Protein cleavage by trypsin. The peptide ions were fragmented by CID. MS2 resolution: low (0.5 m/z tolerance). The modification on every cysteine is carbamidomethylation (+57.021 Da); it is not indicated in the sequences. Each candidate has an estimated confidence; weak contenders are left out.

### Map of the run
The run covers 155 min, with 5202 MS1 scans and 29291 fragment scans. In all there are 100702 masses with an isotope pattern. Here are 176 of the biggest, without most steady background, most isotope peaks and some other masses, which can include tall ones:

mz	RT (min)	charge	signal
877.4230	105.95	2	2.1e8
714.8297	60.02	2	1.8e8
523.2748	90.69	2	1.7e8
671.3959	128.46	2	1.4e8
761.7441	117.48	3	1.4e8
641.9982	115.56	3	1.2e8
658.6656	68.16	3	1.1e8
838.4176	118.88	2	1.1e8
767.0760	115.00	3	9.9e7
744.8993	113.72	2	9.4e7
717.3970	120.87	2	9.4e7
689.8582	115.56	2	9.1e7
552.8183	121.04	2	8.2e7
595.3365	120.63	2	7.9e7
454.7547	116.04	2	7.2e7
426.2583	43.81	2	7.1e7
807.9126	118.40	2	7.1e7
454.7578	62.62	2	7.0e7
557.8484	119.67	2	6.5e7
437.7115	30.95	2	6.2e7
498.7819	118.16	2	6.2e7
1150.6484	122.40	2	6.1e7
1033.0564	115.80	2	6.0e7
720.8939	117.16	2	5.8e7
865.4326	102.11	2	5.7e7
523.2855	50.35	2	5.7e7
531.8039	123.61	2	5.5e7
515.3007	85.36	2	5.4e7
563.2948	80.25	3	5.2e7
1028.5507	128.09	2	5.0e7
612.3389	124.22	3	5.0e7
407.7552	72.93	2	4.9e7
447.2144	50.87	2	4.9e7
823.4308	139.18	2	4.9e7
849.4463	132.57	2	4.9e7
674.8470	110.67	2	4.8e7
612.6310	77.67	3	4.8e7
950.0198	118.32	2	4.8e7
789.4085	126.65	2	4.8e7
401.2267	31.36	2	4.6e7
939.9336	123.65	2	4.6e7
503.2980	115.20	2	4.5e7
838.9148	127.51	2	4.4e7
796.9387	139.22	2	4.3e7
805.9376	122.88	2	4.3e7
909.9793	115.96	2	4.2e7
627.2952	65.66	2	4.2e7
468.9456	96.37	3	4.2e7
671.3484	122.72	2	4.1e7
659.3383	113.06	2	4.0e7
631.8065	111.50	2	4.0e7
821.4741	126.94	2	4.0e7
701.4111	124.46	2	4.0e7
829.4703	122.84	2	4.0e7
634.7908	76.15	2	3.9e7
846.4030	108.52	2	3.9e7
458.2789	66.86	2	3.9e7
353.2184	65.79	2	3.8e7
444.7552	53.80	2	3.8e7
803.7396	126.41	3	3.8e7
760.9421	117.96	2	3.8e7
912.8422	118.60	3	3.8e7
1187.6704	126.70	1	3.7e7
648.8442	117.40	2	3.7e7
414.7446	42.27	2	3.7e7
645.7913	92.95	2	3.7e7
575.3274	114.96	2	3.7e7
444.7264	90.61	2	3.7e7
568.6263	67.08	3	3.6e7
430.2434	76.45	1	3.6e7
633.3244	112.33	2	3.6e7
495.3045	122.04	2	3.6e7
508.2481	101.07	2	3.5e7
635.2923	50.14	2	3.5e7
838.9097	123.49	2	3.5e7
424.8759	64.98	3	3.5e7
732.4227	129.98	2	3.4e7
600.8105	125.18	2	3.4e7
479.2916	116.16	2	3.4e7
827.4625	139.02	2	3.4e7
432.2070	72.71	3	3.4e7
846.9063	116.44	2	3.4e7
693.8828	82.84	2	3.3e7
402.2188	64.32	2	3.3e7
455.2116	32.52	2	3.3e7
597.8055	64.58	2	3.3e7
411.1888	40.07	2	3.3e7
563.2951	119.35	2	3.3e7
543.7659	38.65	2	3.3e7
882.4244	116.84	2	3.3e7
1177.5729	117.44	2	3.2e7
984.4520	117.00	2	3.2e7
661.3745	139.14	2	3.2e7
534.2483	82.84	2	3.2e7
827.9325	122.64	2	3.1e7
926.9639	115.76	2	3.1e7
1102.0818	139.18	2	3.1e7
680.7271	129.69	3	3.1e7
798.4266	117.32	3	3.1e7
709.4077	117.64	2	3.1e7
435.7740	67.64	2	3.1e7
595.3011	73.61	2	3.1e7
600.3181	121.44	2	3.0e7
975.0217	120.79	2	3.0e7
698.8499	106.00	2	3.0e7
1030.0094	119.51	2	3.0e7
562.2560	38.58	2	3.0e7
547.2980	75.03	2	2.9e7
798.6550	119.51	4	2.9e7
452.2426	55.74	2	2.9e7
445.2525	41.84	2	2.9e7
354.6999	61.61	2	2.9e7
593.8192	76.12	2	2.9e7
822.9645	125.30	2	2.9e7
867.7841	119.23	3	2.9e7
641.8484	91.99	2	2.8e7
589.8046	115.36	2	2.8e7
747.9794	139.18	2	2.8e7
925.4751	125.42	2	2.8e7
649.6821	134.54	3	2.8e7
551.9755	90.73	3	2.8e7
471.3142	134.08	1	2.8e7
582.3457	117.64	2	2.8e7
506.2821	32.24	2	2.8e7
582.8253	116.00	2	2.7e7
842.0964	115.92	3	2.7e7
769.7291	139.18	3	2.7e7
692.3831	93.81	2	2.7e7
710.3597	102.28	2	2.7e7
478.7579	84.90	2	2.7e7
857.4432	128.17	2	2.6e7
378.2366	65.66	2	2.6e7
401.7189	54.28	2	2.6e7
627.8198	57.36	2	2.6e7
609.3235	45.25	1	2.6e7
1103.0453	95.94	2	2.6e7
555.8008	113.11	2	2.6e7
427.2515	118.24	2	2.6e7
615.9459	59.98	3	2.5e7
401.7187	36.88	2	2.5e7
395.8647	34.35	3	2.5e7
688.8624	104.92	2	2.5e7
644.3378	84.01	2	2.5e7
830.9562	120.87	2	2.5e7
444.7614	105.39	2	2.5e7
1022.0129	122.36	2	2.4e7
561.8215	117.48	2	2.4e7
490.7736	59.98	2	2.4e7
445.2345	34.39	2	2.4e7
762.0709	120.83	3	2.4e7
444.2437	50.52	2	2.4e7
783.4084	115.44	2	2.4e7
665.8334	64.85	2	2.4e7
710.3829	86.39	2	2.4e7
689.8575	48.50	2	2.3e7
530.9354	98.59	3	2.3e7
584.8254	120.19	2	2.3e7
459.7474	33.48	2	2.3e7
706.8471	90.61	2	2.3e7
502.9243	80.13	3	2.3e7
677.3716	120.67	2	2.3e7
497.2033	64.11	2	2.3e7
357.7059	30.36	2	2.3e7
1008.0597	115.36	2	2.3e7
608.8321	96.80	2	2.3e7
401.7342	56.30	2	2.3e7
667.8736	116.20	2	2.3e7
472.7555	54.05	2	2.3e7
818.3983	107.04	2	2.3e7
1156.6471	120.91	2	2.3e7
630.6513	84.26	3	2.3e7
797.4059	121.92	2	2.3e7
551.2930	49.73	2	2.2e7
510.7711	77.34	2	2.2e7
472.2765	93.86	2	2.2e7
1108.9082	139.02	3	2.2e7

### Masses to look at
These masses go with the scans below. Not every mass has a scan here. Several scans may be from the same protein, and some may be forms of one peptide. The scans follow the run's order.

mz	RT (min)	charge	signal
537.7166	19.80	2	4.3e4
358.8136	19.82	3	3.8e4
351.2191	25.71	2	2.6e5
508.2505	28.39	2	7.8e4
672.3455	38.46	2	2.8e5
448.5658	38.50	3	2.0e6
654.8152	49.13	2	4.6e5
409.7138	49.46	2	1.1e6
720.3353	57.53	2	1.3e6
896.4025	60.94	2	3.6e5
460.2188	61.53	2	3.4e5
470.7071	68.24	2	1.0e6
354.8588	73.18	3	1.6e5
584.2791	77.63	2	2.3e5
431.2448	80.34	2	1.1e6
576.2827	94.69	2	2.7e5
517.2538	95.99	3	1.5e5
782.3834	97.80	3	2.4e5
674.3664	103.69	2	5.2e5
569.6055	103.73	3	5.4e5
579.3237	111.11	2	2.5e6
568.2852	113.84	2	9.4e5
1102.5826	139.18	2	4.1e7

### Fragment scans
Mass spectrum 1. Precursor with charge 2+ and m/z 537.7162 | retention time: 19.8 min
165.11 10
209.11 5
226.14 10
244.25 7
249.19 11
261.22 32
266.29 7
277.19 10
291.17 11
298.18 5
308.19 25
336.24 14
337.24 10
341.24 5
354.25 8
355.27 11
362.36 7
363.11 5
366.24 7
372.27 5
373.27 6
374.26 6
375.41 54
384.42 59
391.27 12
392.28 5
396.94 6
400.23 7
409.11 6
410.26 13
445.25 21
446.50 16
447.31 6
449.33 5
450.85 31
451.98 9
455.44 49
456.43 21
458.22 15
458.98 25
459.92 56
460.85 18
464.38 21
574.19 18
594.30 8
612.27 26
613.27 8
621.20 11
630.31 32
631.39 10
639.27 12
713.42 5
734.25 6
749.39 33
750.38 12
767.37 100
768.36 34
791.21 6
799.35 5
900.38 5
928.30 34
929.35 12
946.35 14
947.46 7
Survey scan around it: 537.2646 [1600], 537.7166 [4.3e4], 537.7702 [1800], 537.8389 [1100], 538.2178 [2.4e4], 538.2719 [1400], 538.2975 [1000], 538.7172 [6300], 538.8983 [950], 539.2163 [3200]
Candidates:
  FCHECGHK (confidence 85%)
  none of these (confidence 15%)
Fragment ions: y2-H2O = 266.29, b2-NH3 = 291.17, b2 = 308.19, y3 = 341.24, y6++ = 384.42, b3 = 445.25, y7++ = 464.38, b4 = 574.19, y5-H2O = 612.27, y5 = 630.31, y5 isotope = 631.39, b5 = 734.25, y6 = 767.37, y6 isotope = 768.36, b6 = 791.21, a7 = 900.38, b7 = 928.30, b7 isotope = 929.35

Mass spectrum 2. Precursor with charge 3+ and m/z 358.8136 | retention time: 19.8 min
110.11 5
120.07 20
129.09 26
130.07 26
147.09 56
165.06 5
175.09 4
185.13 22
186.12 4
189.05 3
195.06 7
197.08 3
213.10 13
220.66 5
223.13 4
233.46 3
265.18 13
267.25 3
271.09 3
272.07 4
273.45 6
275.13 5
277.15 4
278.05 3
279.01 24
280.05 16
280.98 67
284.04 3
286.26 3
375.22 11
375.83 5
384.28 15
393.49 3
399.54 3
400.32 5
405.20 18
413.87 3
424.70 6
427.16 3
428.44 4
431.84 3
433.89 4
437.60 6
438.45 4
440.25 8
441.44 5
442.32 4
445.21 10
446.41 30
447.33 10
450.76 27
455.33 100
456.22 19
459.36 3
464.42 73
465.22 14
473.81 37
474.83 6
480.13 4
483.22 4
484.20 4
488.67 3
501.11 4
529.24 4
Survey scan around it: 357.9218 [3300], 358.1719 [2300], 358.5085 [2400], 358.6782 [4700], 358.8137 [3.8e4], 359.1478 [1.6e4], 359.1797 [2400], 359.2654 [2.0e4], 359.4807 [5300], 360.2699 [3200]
Candidates:
  FCHECGHK (confidence 30%)
  none of these (confidence 70%)
Fragment ions: immonium H = 110.11, immonium F = 120.07, y1-H2O = 129.09, y1-NH3 = 130.07, y1 = 147.09, y6++ = 384.28, b3 = 445.21, y7++ = 464.42

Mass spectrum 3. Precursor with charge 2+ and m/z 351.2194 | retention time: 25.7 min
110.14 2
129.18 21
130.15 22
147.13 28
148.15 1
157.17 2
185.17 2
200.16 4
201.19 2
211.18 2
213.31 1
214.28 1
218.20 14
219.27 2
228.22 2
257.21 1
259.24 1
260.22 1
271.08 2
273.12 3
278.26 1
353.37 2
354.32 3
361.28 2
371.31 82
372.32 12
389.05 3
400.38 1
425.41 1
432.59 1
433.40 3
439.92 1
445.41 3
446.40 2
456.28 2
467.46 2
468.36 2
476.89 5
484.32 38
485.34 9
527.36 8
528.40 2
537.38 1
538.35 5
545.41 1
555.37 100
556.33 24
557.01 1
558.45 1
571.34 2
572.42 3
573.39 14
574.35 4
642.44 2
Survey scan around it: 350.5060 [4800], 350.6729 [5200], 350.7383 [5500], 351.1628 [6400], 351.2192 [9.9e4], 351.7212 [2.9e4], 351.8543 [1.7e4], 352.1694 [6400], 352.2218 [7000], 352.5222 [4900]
Candidates:
  KAGNIAK (confidence 50%)
  KAGNLAK (confidence 50%)
These differ only by I and L, which have the same mass.
Fragment ions, taking the likeliest candidate: y1-H2O = 129.18, y1-NH3 = 130.15, y1 = 147.13, y2 = 218.20, b4-H2O = 353.37, b4-NH3 = 354.32, b4 = 371.31, b4 isotope = 372.32, y4 = 445.41, b5 = 484.32, a6 = 527.36, b6-NH3 = 538.35, b6 = 555.37, y6 = 573.39, y6 isotope = 574.35

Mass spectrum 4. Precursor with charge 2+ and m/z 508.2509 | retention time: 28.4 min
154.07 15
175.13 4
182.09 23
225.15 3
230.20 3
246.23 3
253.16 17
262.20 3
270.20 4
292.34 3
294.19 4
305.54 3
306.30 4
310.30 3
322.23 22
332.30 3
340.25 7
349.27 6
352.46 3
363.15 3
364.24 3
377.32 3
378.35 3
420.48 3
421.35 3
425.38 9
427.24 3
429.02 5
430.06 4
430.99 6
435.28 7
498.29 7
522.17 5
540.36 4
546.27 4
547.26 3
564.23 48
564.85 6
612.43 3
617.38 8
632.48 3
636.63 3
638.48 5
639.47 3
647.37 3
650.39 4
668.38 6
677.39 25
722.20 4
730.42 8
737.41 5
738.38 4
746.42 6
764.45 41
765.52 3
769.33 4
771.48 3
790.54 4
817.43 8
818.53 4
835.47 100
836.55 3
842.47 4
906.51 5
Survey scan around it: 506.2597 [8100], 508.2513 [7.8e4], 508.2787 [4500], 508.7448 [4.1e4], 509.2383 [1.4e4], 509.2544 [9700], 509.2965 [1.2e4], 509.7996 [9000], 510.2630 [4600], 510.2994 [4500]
Candidates: unidentified

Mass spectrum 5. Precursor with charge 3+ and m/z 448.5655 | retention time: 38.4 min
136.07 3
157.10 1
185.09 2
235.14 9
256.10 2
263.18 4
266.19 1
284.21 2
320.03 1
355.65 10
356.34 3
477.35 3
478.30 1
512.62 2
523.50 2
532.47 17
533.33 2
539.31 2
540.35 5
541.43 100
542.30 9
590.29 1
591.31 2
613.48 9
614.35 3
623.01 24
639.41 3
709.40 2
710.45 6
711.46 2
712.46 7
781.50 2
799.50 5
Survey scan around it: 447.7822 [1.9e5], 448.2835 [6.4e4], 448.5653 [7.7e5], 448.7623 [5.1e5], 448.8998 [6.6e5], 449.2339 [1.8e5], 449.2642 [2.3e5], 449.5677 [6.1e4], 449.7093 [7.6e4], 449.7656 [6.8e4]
Candidates:
  VYGAVFHTANHK (confidence 99%)
Fragment ions: immonium Y = 136.07, a2 or y4++ = 235.14, b2 = 263.18, y10-NH3+++ or y10-H2O+++ = 355.65, y8++ = 477.35, y10-H2O++ = 532.47, y10++ = 541.43, y11++ = 623.01

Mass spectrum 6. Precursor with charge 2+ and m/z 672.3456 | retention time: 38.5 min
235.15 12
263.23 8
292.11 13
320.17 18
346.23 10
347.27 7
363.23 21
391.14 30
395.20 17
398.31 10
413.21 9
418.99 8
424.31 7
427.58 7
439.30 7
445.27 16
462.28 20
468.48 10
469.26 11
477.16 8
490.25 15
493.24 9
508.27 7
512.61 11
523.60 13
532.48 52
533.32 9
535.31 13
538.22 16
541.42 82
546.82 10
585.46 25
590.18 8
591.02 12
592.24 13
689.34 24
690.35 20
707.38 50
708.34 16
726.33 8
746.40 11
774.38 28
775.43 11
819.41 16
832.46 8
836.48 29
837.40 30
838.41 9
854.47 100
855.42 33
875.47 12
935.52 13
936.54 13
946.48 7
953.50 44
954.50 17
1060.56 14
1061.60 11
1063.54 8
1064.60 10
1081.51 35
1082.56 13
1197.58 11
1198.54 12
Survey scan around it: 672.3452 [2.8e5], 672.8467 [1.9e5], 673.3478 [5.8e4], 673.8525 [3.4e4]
Same neutral mass as scan 5, at another charge and at about the same time. The peaks in common include that scan's b2, y8++ and y10++.
Candidates:
  VYGAVFHTANHK (confidence 99%)
Fragment ions: a2 = 235.15, b2 = 263.23, a3 = 292.11, b3 = 320.17, a4 = 363.23, b4 = 391.14, y3 = 398.31, y7++ = 427.58, a5 = 462.28, y4 = 469.26, y8++ = 477.16, b5 = 490.25, y10-H2O++ = 532.48, y10++ = 541.42, y6-H2O = 689.34, y6 = 707.38, y6 isotope = 708.34, a7 = 746.40, b7 = 774.38, b7 isotope = 775.43, y7-NH3 = 837.40, y7-NH3 isotope = 838.41, y7 = 854.47, y7 isotope = 855.42, b8 = 875.47, y8-H2O = 935.52, b9 = 946.48, y8 = 953.50, y8 isotope = 954.50, b10 = 1060.56, b10 isotope = 1061.60, y10-H2O = 1063.54, y10 = 1081.51, y10 isotope = 1082.56, b11 = 1197.58

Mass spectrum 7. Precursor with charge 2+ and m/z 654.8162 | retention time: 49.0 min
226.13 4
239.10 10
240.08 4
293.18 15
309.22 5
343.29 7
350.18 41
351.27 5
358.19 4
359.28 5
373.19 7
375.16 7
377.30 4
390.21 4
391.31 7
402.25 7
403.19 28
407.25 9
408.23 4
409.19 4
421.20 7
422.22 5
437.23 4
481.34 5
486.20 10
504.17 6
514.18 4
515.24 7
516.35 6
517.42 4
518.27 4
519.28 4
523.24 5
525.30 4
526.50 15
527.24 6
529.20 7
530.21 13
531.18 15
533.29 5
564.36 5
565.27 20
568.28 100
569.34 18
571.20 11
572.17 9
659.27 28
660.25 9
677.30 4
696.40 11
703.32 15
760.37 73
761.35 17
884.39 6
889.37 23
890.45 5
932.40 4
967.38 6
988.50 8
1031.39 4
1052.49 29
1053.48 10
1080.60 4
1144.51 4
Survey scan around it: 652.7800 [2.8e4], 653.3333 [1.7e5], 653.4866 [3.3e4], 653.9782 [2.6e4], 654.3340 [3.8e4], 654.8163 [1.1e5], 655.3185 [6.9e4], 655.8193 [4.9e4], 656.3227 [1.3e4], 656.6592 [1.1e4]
Candidates:
  QQYEGAPQM(ox)LK (confidence 99%)
Fragment ions: b2-H2O = 239.10, y3-NH3 = 390.21, b3-H2O = 402.25, b3-NH3 = 403.19, y3 = 407.25, b4-H2O = 531.18, b6-H2O = 659.27, b6 = 677.30, y6 = 703.32, y7 = 760.37, y7 isotope = 761.35, b8-H2O = 884.39, y8 = 889.37, y8 isotope = 890.45, b9-H2O = 1031.39, y9 = 1052.49, y9 isotope = 1053.48, b10-H2O = 1144.51

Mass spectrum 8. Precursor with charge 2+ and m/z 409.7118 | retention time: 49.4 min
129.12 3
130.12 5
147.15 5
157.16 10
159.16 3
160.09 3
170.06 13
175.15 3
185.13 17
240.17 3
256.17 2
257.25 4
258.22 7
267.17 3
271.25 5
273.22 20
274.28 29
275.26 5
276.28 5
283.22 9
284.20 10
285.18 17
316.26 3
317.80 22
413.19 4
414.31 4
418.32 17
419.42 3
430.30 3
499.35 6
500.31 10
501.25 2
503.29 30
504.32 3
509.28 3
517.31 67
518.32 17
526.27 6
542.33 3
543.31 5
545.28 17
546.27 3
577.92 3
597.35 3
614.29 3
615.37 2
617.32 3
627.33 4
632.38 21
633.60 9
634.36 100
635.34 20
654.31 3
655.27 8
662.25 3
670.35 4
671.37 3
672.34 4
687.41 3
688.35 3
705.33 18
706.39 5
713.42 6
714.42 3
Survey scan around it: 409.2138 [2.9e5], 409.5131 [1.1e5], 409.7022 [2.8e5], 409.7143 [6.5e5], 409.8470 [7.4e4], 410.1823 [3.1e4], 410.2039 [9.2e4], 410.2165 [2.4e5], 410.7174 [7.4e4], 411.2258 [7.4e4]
Candidates:
  LAMNDVR (confidence 99%)
Fragment ions: a2 or y1-H2O = 157.16, y1 = 175.15, b2 = 185.13, y2-H2O = 256.17, y2 = 274.28, b3 = 316.26, y5++ = 317.80, b4-NH3 = 413.19, b4 = 430.30, y4 = 503.29, y4 isotope = 504.32, a5 = 517.31, b5 = 545.28, b5 isotope = 546.27, y5-NH3 = 617.32, b6-NH3 = 627.33, y5 = 634.36, y5 isotope = 635.34, y6-H2O = 687.41, y6 = 705.33, y6 isotope = 706.39

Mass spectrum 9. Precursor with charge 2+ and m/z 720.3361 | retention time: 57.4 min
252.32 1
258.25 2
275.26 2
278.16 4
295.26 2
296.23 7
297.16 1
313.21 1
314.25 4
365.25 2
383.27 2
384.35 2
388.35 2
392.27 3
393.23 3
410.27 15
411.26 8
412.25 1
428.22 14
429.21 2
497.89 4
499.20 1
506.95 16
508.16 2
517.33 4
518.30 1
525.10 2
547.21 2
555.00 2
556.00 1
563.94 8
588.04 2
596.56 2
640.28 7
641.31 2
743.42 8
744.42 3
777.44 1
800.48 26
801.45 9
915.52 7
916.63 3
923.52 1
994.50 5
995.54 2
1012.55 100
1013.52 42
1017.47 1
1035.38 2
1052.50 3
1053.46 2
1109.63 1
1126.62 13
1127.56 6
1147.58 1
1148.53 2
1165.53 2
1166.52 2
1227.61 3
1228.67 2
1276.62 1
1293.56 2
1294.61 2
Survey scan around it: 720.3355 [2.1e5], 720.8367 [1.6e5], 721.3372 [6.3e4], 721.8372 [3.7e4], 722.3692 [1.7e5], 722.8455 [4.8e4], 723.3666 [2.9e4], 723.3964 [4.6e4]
Candidates:
  DPTNPDGPEEIQK (confidence 99%)
Fragment ions: y2 = 275.26, b3-H2O = 296.23, b3 = 314.25, y3 = 388.35, b4-H2O = 410.27, b4 = 428.22, b4 isotope = 429.21, y9-H2O++ = 497.89, y9++ = 506.95, y4 = 517.33, y4 isotope = 518.30, y10-H2O++ = 555.00, y10++ = 563.94, b6 = 640.28, b6 isotope = 641.31, y6 = 743.42, y6 isotope = 744.42, y7 = 800.48, y7 isotope = 801.45, y8 = 915.52, y8 isotope = 916.63, y9-H2O = 994.50, y9 = 1012.55, y9 isotope = 1013.52, b10 = 1052.50, b10 isotope = 1053.46, y10 = 1126.62, y10 isotope = 1127.56, b11 = 1165.53, b11 isotope = 1166.52, y11 = 1227.61, y11 isotope = 1228.67, b12 = 1293.56

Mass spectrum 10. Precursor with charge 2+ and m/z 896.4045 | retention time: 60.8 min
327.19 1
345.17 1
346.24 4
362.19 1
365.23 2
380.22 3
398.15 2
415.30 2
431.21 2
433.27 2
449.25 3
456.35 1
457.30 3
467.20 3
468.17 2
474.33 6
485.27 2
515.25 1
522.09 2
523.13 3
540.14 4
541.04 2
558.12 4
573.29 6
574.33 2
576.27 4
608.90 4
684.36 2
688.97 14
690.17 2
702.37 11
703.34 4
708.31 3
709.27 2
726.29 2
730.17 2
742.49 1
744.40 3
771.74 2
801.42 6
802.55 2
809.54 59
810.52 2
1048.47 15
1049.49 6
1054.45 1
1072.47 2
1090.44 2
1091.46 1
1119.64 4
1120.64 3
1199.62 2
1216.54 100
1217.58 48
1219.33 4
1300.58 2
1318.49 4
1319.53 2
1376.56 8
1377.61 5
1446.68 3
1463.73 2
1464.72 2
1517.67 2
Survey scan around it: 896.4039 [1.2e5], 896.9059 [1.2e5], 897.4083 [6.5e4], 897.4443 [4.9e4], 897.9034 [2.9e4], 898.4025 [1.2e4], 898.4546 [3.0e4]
Candidates:
  SSGPSCPACSVEVQAGAK (confidence 99%)
Fragment ions: y4 = 346.24, b5-H2O = 398.15, y5-NH3 = 457.30, y5 = 474.33, b6-H2O = 558.12, y6 = 573.29, y6 isotope = 574.33, b6 = 576.27, y12++ = 608.90, y13++ = 688.97, y7 = 702.37, y7 isotope = 703.34, b8-H2O = 726.29, b8 = 744.40, y8 = 801.42, y8 isotope = 802.55, y16++ = 809.54, y10 = 1048.47, y10 isotope = 1049.49, b11-H2O = 1072.47, b11 = 1090.44, b11 isotope = 1091.46, y11 = 1119.64, y11 isotope = 1120.64, y12 = 1216.54, y12 isotope = 1217.58, b12 = 1219.33, b13 = 1318.49, b13 isotope = 1319.53, y13 = 1376.56, y13 isotope = 1377.61, b15 = 1517.67

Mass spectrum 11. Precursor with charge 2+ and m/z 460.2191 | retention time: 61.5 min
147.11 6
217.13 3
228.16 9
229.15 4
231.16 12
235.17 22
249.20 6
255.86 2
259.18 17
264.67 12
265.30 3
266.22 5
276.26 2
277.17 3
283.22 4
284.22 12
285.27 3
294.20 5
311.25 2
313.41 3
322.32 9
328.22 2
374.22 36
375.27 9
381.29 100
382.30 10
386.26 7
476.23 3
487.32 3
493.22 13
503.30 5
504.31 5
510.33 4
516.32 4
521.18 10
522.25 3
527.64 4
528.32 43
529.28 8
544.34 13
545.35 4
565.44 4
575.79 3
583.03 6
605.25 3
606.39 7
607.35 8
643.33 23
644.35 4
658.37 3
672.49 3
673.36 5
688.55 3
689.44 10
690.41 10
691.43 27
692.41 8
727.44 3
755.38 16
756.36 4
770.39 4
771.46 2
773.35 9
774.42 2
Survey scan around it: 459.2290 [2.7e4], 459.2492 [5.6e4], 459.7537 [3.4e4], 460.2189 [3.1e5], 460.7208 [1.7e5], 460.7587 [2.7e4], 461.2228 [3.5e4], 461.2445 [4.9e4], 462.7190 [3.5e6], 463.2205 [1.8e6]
Candidates:
  EFDFPHK (confidence 85%)
  none of these (confidence 15%)
Fragment ions: y1 = 147.11, a2 = 249.20, b2-H2O = 259.18, y4++ = 264.67, y2-H2O = 266.22, b2 = 277.17, y2 = 284.22, y5++ = 322.32, b3-H2O = 374.22, b3-H2O isotope = 375.27, y3 = 381.29, y3 isotope = 382.30, y4-H2O = 510.33, b4-H2O = 521.18, b4-H2O isotope = 522.25, y4 = 528.32, y4 isotope = 529.28, y5 = 643.33, y5 isotope = 644.35, b6-H2O = 755.38, b6-H2O isotope = 756.36, b6 = 773.35, b6 isotope = 774.42

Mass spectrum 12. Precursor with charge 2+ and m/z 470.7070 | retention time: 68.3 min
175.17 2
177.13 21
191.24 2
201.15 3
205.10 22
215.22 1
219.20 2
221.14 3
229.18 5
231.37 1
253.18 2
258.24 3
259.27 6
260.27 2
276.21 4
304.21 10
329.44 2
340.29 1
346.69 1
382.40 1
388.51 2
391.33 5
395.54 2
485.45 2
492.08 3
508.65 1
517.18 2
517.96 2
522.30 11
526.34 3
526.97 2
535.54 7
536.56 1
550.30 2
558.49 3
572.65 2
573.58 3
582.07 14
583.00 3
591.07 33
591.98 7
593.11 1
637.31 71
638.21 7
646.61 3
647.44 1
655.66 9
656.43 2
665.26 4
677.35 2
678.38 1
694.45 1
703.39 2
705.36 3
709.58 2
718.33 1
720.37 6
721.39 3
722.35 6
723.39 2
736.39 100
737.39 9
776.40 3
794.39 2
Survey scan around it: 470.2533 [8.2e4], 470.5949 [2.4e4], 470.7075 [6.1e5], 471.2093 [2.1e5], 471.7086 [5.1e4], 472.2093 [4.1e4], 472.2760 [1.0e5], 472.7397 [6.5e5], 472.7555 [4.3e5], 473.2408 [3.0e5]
Candidates:
  GFVDMDEK (confidence 99%)
Fragment ions: a2 = 177.13, b2 = 205.10, y2-H2O = 258.24, y2-NH3 = 259.27, b3 = 304.21, y3 = 391.33, y4 = 522.30, b5 = 550.30, y5 = 637.31, y5 isotope = 638.21, b6 = 665.26, y6 = 736.39, y6 isotope = 737.39, b7-H2O = 776.40, b7 = 794.39

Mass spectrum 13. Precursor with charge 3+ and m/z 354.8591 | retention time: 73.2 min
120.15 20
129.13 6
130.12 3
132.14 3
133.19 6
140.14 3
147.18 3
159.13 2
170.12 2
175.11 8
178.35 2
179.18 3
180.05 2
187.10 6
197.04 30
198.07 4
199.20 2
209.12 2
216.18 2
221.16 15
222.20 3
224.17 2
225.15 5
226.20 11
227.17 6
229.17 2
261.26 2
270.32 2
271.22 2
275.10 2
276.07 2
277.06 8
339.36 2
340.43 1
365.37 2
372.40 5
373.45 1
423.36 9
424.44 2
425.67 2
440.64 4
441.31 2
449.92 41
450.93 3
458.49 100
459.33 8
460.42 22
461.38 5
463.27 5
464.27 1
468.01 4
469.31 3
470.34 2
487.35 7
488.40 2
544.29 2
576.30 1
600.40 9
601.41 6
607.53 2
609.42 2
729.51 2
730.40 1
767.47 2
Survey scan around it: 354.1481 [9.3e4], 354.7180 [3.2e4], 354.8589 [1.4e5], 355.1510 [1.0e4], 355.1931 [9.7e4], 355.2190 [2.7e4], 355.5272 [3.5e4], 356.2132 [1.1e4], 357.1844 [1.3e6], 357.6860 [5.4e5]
Candidates:
  FWELDKPK (confidence 99%)
Fragment ions: immonium F = 120.15, y1-H2O = 129.13, y1 = 147.18, immonium W = 159.13, y2-H2O = 226.20, y3 = 372.40, y3 isotope = 373.45, y7++ = 458.49, b3 = 463.27, b3 isotope = 464.27, y4 = 487.35, y4 isotope = 488.40, y5 = 600.40

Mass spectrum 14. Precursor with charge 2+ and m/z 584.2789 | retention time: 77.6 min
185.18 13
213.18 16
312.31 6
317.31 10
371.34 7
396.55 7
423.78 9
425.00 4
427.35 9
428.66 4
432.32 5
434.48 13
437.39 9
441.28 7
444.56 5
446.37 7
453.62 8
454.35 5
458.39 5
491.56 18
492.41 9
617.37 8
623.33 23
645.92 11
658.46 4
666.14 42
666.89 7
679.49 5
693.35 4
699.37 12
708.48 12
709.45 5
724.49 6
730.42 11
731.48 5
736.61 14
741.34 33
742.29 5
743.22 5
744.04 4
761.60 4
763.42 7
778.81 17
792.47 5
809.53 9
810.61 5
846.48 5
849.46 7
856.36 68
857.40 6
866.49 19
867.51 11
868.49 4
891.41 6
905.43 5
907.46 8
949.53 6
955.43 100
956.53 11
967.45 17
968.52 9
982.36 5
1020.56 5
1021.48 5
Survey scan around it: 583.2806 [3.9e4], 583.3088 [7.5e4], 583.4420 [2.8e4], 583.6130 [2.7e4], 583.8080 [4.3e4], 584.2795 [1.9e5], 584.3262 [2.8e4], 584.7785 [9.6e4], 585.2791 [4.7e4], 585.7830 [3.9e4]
Candidates:
  VIVDWNM(ox)M(ox)K (confidence 98%)
Fragment ions: a2 = 185.18, b2 = 213.18, b3 = 312.31, y5++ = 371.34, b4 = 427.35, y6++ = 428.66, y3 = 441.28, a6 = 699.37, y5 = 741.34, y5 isotope = 742.29, a7 = 846.48, y6 = 856.36, y7 = 955.43, y7 isotope = 956.53, b8 = 1021.48

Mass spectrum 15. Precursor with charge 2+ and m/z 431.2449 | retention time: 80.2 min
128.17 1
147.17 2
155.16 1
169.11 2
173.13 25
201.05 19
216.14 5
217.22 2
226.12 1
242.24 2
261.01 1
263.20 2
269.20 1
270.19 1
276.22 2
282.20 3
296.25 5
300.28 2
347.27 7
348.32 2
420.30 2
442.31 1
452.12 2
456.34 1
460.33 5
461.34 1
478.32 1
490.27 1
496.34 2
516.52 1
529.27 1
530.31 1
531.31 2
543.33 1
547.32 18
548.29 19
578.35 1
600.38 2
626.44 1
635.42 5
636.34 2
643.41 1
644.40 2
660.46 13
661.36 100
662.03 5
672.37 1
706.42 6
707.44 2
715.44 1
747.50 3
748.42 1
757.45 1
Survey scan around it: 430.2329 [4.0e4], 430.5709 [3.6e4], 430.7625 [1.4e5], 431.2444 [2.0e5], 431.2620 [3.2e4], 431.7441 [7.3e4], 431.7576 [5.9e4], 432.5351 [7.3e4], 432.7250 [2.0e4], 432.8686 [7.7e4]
Candidates:
  SILQSWK (confidence 95%)
Fragment ions: a2 = 173.13, b2 = 201.05, b3-H2O = 296.25, y4 = 548.29, y5 = 661.36

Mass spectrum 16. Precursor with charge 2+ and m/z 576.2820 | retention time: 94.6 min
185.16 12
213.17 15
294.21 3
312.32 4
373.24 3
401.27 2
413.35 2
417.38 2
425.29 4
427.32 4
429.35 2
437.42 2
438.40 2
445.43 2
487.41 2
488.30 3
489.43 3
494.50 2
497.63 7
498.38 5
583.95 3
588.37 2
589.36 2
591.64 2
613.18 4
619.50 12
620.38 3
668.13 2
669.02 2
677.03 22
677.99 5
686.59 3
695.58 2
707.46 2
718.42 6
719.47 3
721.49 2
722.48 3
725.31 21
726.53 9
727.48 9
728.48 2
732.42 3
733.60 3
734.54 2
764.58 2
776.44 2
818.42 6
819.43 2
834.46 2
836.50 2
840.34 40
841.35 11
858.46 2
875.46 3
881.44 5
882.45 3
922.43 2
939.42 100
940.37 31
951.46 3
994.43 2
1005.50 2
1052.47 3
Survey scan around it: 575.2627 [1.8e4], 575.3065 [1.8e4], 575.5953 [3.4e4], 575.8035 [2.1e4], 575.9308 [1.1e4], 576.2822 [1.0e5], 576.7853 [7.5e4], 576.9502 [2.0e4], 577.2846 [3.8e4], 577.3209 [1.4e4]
Relative to scan 14, the neutral mass is about 15.99 Da lighter. The peaks in common include that scan's b2, b3 and b4. Moved by the same mass: that scan's b8 to 1005.50, y3 to 425.29, y5 to 725.31, y6 to 840.34, y7 to 939.42.
Candidates:
  VIVDWNMM(ox)K (confidence 98%)
Fragment ions: a2 = 185.16, b2 = 213.17, b3 = 312.32, y3 = 425.29, b4 = 427.32, y5 = 725.31, b6 = 727.48, b6 isotope = 728.48, y6 = 840.34, b7 = 858.46, y7-NH3 = 922.43, y7 = 939.42, y7 isotope = 940.37, b8 = 1005.50, y8 = 1052.47

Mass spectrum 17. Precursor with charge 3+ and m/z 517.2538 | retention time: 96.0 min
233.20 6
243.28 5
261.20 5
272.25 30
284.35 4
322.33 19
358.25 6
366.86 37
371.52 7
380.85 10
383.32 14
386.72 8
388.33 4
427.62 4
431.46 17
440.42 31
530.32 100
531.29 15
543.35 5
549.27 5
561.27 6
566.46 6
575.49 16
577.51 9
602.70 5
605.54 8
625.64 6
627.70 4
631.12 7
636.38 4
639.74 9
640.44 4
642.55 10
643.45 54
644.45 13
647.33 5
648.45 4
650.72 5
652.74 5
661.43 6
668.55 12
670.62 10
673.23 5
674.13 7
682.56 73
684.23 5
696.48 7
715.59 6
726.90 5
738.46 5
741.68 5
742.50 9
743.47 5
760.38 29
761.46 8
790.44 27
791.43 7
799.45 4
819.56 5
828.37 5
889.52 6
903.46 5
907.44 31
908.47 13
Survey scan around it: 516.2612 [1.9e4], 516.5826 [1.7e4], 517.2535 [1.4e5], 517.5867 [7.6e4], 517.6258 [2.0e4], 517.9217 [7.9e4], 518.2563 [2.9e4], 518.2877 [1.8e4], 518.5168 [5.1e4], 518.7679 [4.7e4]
Candidates:
  SVCHYLFLEEPR (confidence 99%)
Fragment ions: y2 = 272.25, y5++ = 322.33, b6++ = 380.85, y3-H2O = 383.32, y4 = 530.32, y4 isotope = 531.29, b9++ = 575.49, b10++ = 639.74, y5 = 643.45, y5 isotope = 644.45, b5 = 647.33, y10++ = 682.56, b6 = 760.38, b6 isotope = 761.46, y6 = 790.44, y6 isotope = 791.43, y7 = 903.46, b7 = 907.44, b7 isotope = 908.47

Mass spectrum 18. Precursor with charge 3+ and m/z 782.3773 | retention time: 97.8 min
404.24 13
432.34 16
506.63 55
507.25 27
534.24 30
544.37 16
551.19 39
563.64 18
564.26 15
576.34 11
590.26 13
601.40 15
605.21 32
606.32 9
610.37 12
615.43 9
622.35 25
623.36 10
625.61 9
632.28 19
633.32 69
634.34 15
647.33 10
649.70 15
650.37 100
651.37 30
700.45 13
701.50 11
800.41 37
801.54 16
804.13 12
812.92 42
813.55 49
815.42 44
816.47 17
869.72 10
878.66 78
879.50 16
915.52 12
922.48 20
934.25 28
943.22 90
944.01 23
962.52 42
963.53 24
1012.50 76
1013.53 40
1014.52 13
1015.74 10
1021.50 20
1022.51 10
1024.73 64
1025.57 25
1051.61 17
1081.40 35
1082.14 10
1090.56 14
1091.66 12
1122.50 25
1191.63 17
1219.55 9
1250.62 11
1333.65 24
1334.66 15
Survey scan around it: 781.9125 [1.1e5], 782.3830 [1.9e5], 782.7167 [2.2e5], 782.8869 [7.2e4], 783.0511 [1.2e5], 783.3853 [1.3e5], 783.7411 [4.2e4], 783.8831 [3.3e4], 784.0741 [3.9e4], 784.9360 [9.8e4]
Relative to scan 9, the neutral mass is about 905.45 Da heavier. Recurring here: that scan's y7, y8, y9 and y10++. Moved by the same mass: that scan's b3 to 1219.55 (b11 here), b4 to 1333.65 (b12 here).
Candidates:
  LALYEMGKDPTNPDGPEEIQK (confidence 90%)
Fragment ions: y10++ = 563.64, b5 = 590.26, b11-H2O++ = 601.40, b11++ = 610.37, y7 = 800.41, y7 isotope = 801.54, y15++ = 812.92, y16++ = 878.66, y8 = 915.52, y17++ = 943.22, y9 = 1012.50, y9 isotope = 1013.53, b9 = 1021.50, b9 isotope = 1022.51, y18++ = 1024.73, y19++ = 1081.40, b11 = 1219.55, b12 = 1333.65, b12 isotope = 1334.66

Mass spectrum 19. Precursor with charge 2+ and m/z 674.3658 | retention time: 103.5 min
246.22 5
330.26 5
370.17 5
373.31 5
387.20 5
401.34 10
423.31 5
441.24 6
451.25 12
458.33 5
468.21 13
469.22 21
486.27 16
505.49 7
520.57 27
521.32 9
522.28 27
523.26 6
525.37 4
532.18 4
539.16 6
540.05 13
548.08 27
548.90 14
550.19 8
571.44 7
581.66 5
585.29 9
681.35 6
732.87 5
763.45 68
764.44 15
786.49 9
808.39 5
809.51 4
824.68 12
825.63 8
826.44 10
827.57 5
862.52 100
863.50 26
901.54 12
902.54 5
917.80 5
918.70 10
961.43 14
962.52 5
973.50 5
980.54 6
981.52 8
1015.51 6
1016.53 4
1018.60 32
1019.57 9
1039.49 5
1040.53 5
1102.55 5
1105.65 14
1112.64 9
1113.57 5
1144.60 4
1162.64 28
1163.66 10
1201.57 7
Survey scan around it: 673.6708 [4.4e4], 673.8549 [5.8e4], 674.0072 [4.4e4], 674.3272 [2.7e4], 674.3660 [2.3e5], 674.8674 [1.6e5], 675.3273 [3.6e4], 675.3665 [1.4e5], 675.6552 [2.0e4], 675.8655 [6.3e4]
Candidates:
  NAGSGVVLQFEVK (confidence 99%)
Fragment ions: y2 = 246.22, b4 = 330.26, b5-NH3 = 370.17, b5 = 387.20, a6 = 458.33, b6-H2O = 468.21, b6-NH3 = 469.22, b6 = 486.27, y4 = 522.28, y4 isotope = 523.26, b7 = 585.29, b8-NH3 = 681.35, y6 = 763.45, y6 isotope = 764.44, b9-H2O = 808.39, b9 = 826.44, b9 isotope = 827.57, y7 = 862.52, y7 isotope = 863.50, y8 = 961.43, y8 isotope = 962.52, b10 = 973.50, y9 = 1018.60, y9 isotope = 1019.57, b11 = 1102.55, y10 = 1105.65, y11-H2O = 1144.60, y11 = 1162.64, y11 isotope = 1163.66, b12 = 1201.57

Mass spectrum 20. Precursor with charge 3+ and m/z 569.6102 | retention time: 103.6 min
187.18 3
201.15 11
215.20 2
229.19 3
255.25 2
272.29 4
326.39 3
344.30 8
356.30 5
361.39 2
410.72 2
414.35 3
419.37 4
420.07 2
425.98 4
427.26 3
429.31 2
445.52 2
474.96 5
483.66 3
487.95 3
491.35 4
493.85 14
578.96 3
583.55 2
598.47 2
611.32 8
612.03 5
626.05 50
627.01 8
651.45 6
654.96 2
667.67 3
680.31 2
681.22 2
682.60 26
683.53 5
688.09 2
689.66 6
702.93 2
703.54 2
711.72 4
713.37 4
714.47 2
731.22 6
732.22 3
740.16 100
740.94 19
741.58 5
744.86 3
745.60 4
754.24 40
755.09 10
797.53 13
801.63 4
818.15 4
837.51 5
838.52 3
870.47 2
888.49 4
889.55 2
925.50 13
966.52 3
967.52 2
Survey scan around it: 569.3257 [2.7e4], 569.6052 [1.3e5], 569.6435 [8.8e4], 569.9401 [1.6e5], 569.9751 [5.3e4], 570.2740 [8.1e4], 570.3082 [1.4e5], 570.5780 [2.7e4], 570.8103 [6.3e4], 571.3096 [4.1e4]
Candidates:
  DLDIFHEWHNQPR (confidence 90%)
Fragment ions: b2 = 229.19, y2 = 272.29, b3 = 344.30, y6++ = 419.37, y11+++ = 493.85, y9++ = 626.05, y5 = 651.45, y10++ = 682.60, y11++ = 740.16, b6 = 741.58, y6 = 837.51, y6 isotope = 838.52, b7 = 870.47, y7 = 966.52, y7 isotope = 967.52

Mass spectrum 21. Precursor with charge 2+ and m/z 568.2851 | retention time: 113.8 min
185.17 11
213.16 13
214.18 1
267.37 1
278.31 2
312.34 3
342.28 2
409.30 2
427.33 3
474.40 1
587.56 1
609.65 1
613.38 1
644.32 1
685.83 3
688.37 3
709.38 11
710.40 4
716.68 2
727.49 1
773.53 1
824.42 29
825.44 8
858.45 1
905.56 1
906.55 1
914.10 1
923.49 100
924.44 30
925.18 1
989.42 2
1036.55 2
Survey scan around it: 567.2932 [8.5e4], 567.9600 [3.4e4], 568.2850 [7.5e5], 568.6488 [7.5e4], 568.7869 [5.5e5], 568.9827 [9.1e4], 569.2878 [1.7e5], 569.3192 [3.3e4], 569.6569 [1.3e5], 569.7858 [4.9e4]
Against scan 16, this peptide measures about 15.99 Da lighter. The peaks in common include that scan's b2, b3, b4 and b7. Moved by the same mass: scan 16's b8 to 989.42, y5 to 709.38, y6 to 824.42, y7 to 923.49, y8 to 1036.55.
Candidates:
  VIVDWNMMK (confidence 99%)
Fragment ions: a2 = 185.17, b2 = 213.16, b3 = 312.34, b4 = 427.33, b5 = 613.38, y5 = 709.38, y6 = 824.42, y6 isotope = 825.44, b7 = 858.45, y7 = 923.49, y7 isotope = 924.44, b8 = 989.42, y8 = 1036.55

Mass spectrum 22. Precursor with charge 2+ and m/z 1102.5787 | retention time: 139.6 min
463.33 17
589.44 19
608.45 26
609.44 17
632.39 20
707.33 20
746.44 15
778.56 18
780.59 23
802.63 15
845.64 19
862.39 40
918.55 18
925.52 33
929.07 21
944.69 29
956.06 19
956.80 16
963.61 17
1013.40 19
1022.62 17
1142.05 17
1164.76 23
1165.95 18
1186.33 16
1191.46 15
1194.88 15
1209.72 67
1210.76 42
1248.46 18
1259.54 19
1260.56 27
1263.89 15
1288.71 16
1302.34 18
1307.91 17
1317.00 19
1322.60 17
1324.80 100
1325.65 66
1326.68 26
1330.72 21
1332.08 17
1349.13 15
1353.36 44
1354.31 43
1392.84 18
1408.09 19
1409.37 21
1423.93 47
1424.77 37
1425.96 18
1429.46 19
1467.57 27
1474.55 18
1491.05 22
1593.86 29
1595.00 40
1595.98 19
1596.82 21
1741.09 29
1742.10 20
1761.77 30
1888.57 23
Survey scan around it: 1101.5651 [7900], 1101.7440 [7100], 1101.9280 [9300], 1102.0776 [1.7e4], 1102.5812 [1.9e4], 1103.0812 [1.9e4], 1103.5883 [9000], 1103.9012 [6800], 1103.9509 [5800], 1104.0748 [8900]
Candidates: no confident match

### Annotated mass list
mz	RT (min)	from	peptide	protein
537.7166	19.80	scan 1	FCHECGHK	Putative regulatory protein (Q6MJA2)
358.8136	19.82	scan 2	FCHECGHK (only a guess)	Putative regulatory protein (Q6MJA2), if the peptide is right
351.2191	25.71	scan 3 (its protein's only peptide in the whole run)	KAGNIAK (I or L uncertain)	HTH cro/C1-type domain-containing protein (A0A150WSZ9) (rests on one peptide)
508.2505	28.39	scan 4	unassigned	-
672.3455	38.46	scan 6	VYGAVFHTANHK	Putative regulatory protein (Q6MJA2)
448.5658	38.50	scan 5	VYGAVFHTANHK	Putative regulatory protein (Q6MJA2)
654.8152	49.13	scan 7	QQYEGAPQM(ox)LK	Putative regulatory protein (Q6MJA2)
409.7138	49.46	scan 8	LAMNDVR	Putative regulatory protein (Q6MJA2)
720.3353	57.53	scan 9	DPTNPDGPEEIQK	Putative regulatory protein (Q6MJA2)
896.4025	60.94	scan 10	SSGPSCPACSVEVQAGAK	Putative regulatory protein (Q6MJA2)
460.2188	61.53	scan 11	EFDFPHK	iucB
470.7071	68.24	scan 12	GFVDMDEK	Putative regulatory protein (Q6MJA2)
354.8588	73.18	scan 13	FWELDKPK	iucB
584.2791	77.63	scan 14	VIVDWNM(ox)M(ox)K	Putative regulatory protein (Q6MJA2)
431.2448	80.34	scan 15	SILQSWK	Putative regulatory protein (Q6MJA2)
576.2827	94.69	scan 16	VIVDWNMM(ox)K	Putative regulatory protein (Q6MJA2)
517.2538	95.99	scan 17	SVCHYLFLEEPR	iucB
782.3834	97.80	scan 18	LALYEMGKDPTNPDGPEEIQK	Putative regulatory protein (Q6MJA2)
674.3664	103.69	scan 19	NAGSGVVLQFEVK	Putative regulatory protein (Q6MJA2)
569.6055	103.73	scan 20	DLDIFHEWHNQPR	iucB
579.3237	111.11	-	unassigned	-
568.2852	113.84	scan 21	VIVDWNMMK	Putative regulatory protein (Q6MJA2)
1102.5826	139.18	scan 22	unassigned	-

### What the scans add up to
- Scans 1, 5, 6, 7, 8, 9, 10, 12, 14, 15, 16, 18, 19 and 21: 11 peptides of Putative regulatory protein (Bd2879, Q6MJA2). These scans cover residues 85-95, 107-113, 132-143, 152-160, 186-206, 301-313, 317-323, 335-342 and 350-375 of its 380 residues. Scan 2 may belong here too.
- Scans 11, 13, 17 and 20: 4 peptides of Aerobactin siderophore biosynthesis protein iucB (iucB, Q6MMQ1). These scans cover residues 163-175, 179-186, 261-272 and 302-308 of its 326 residues.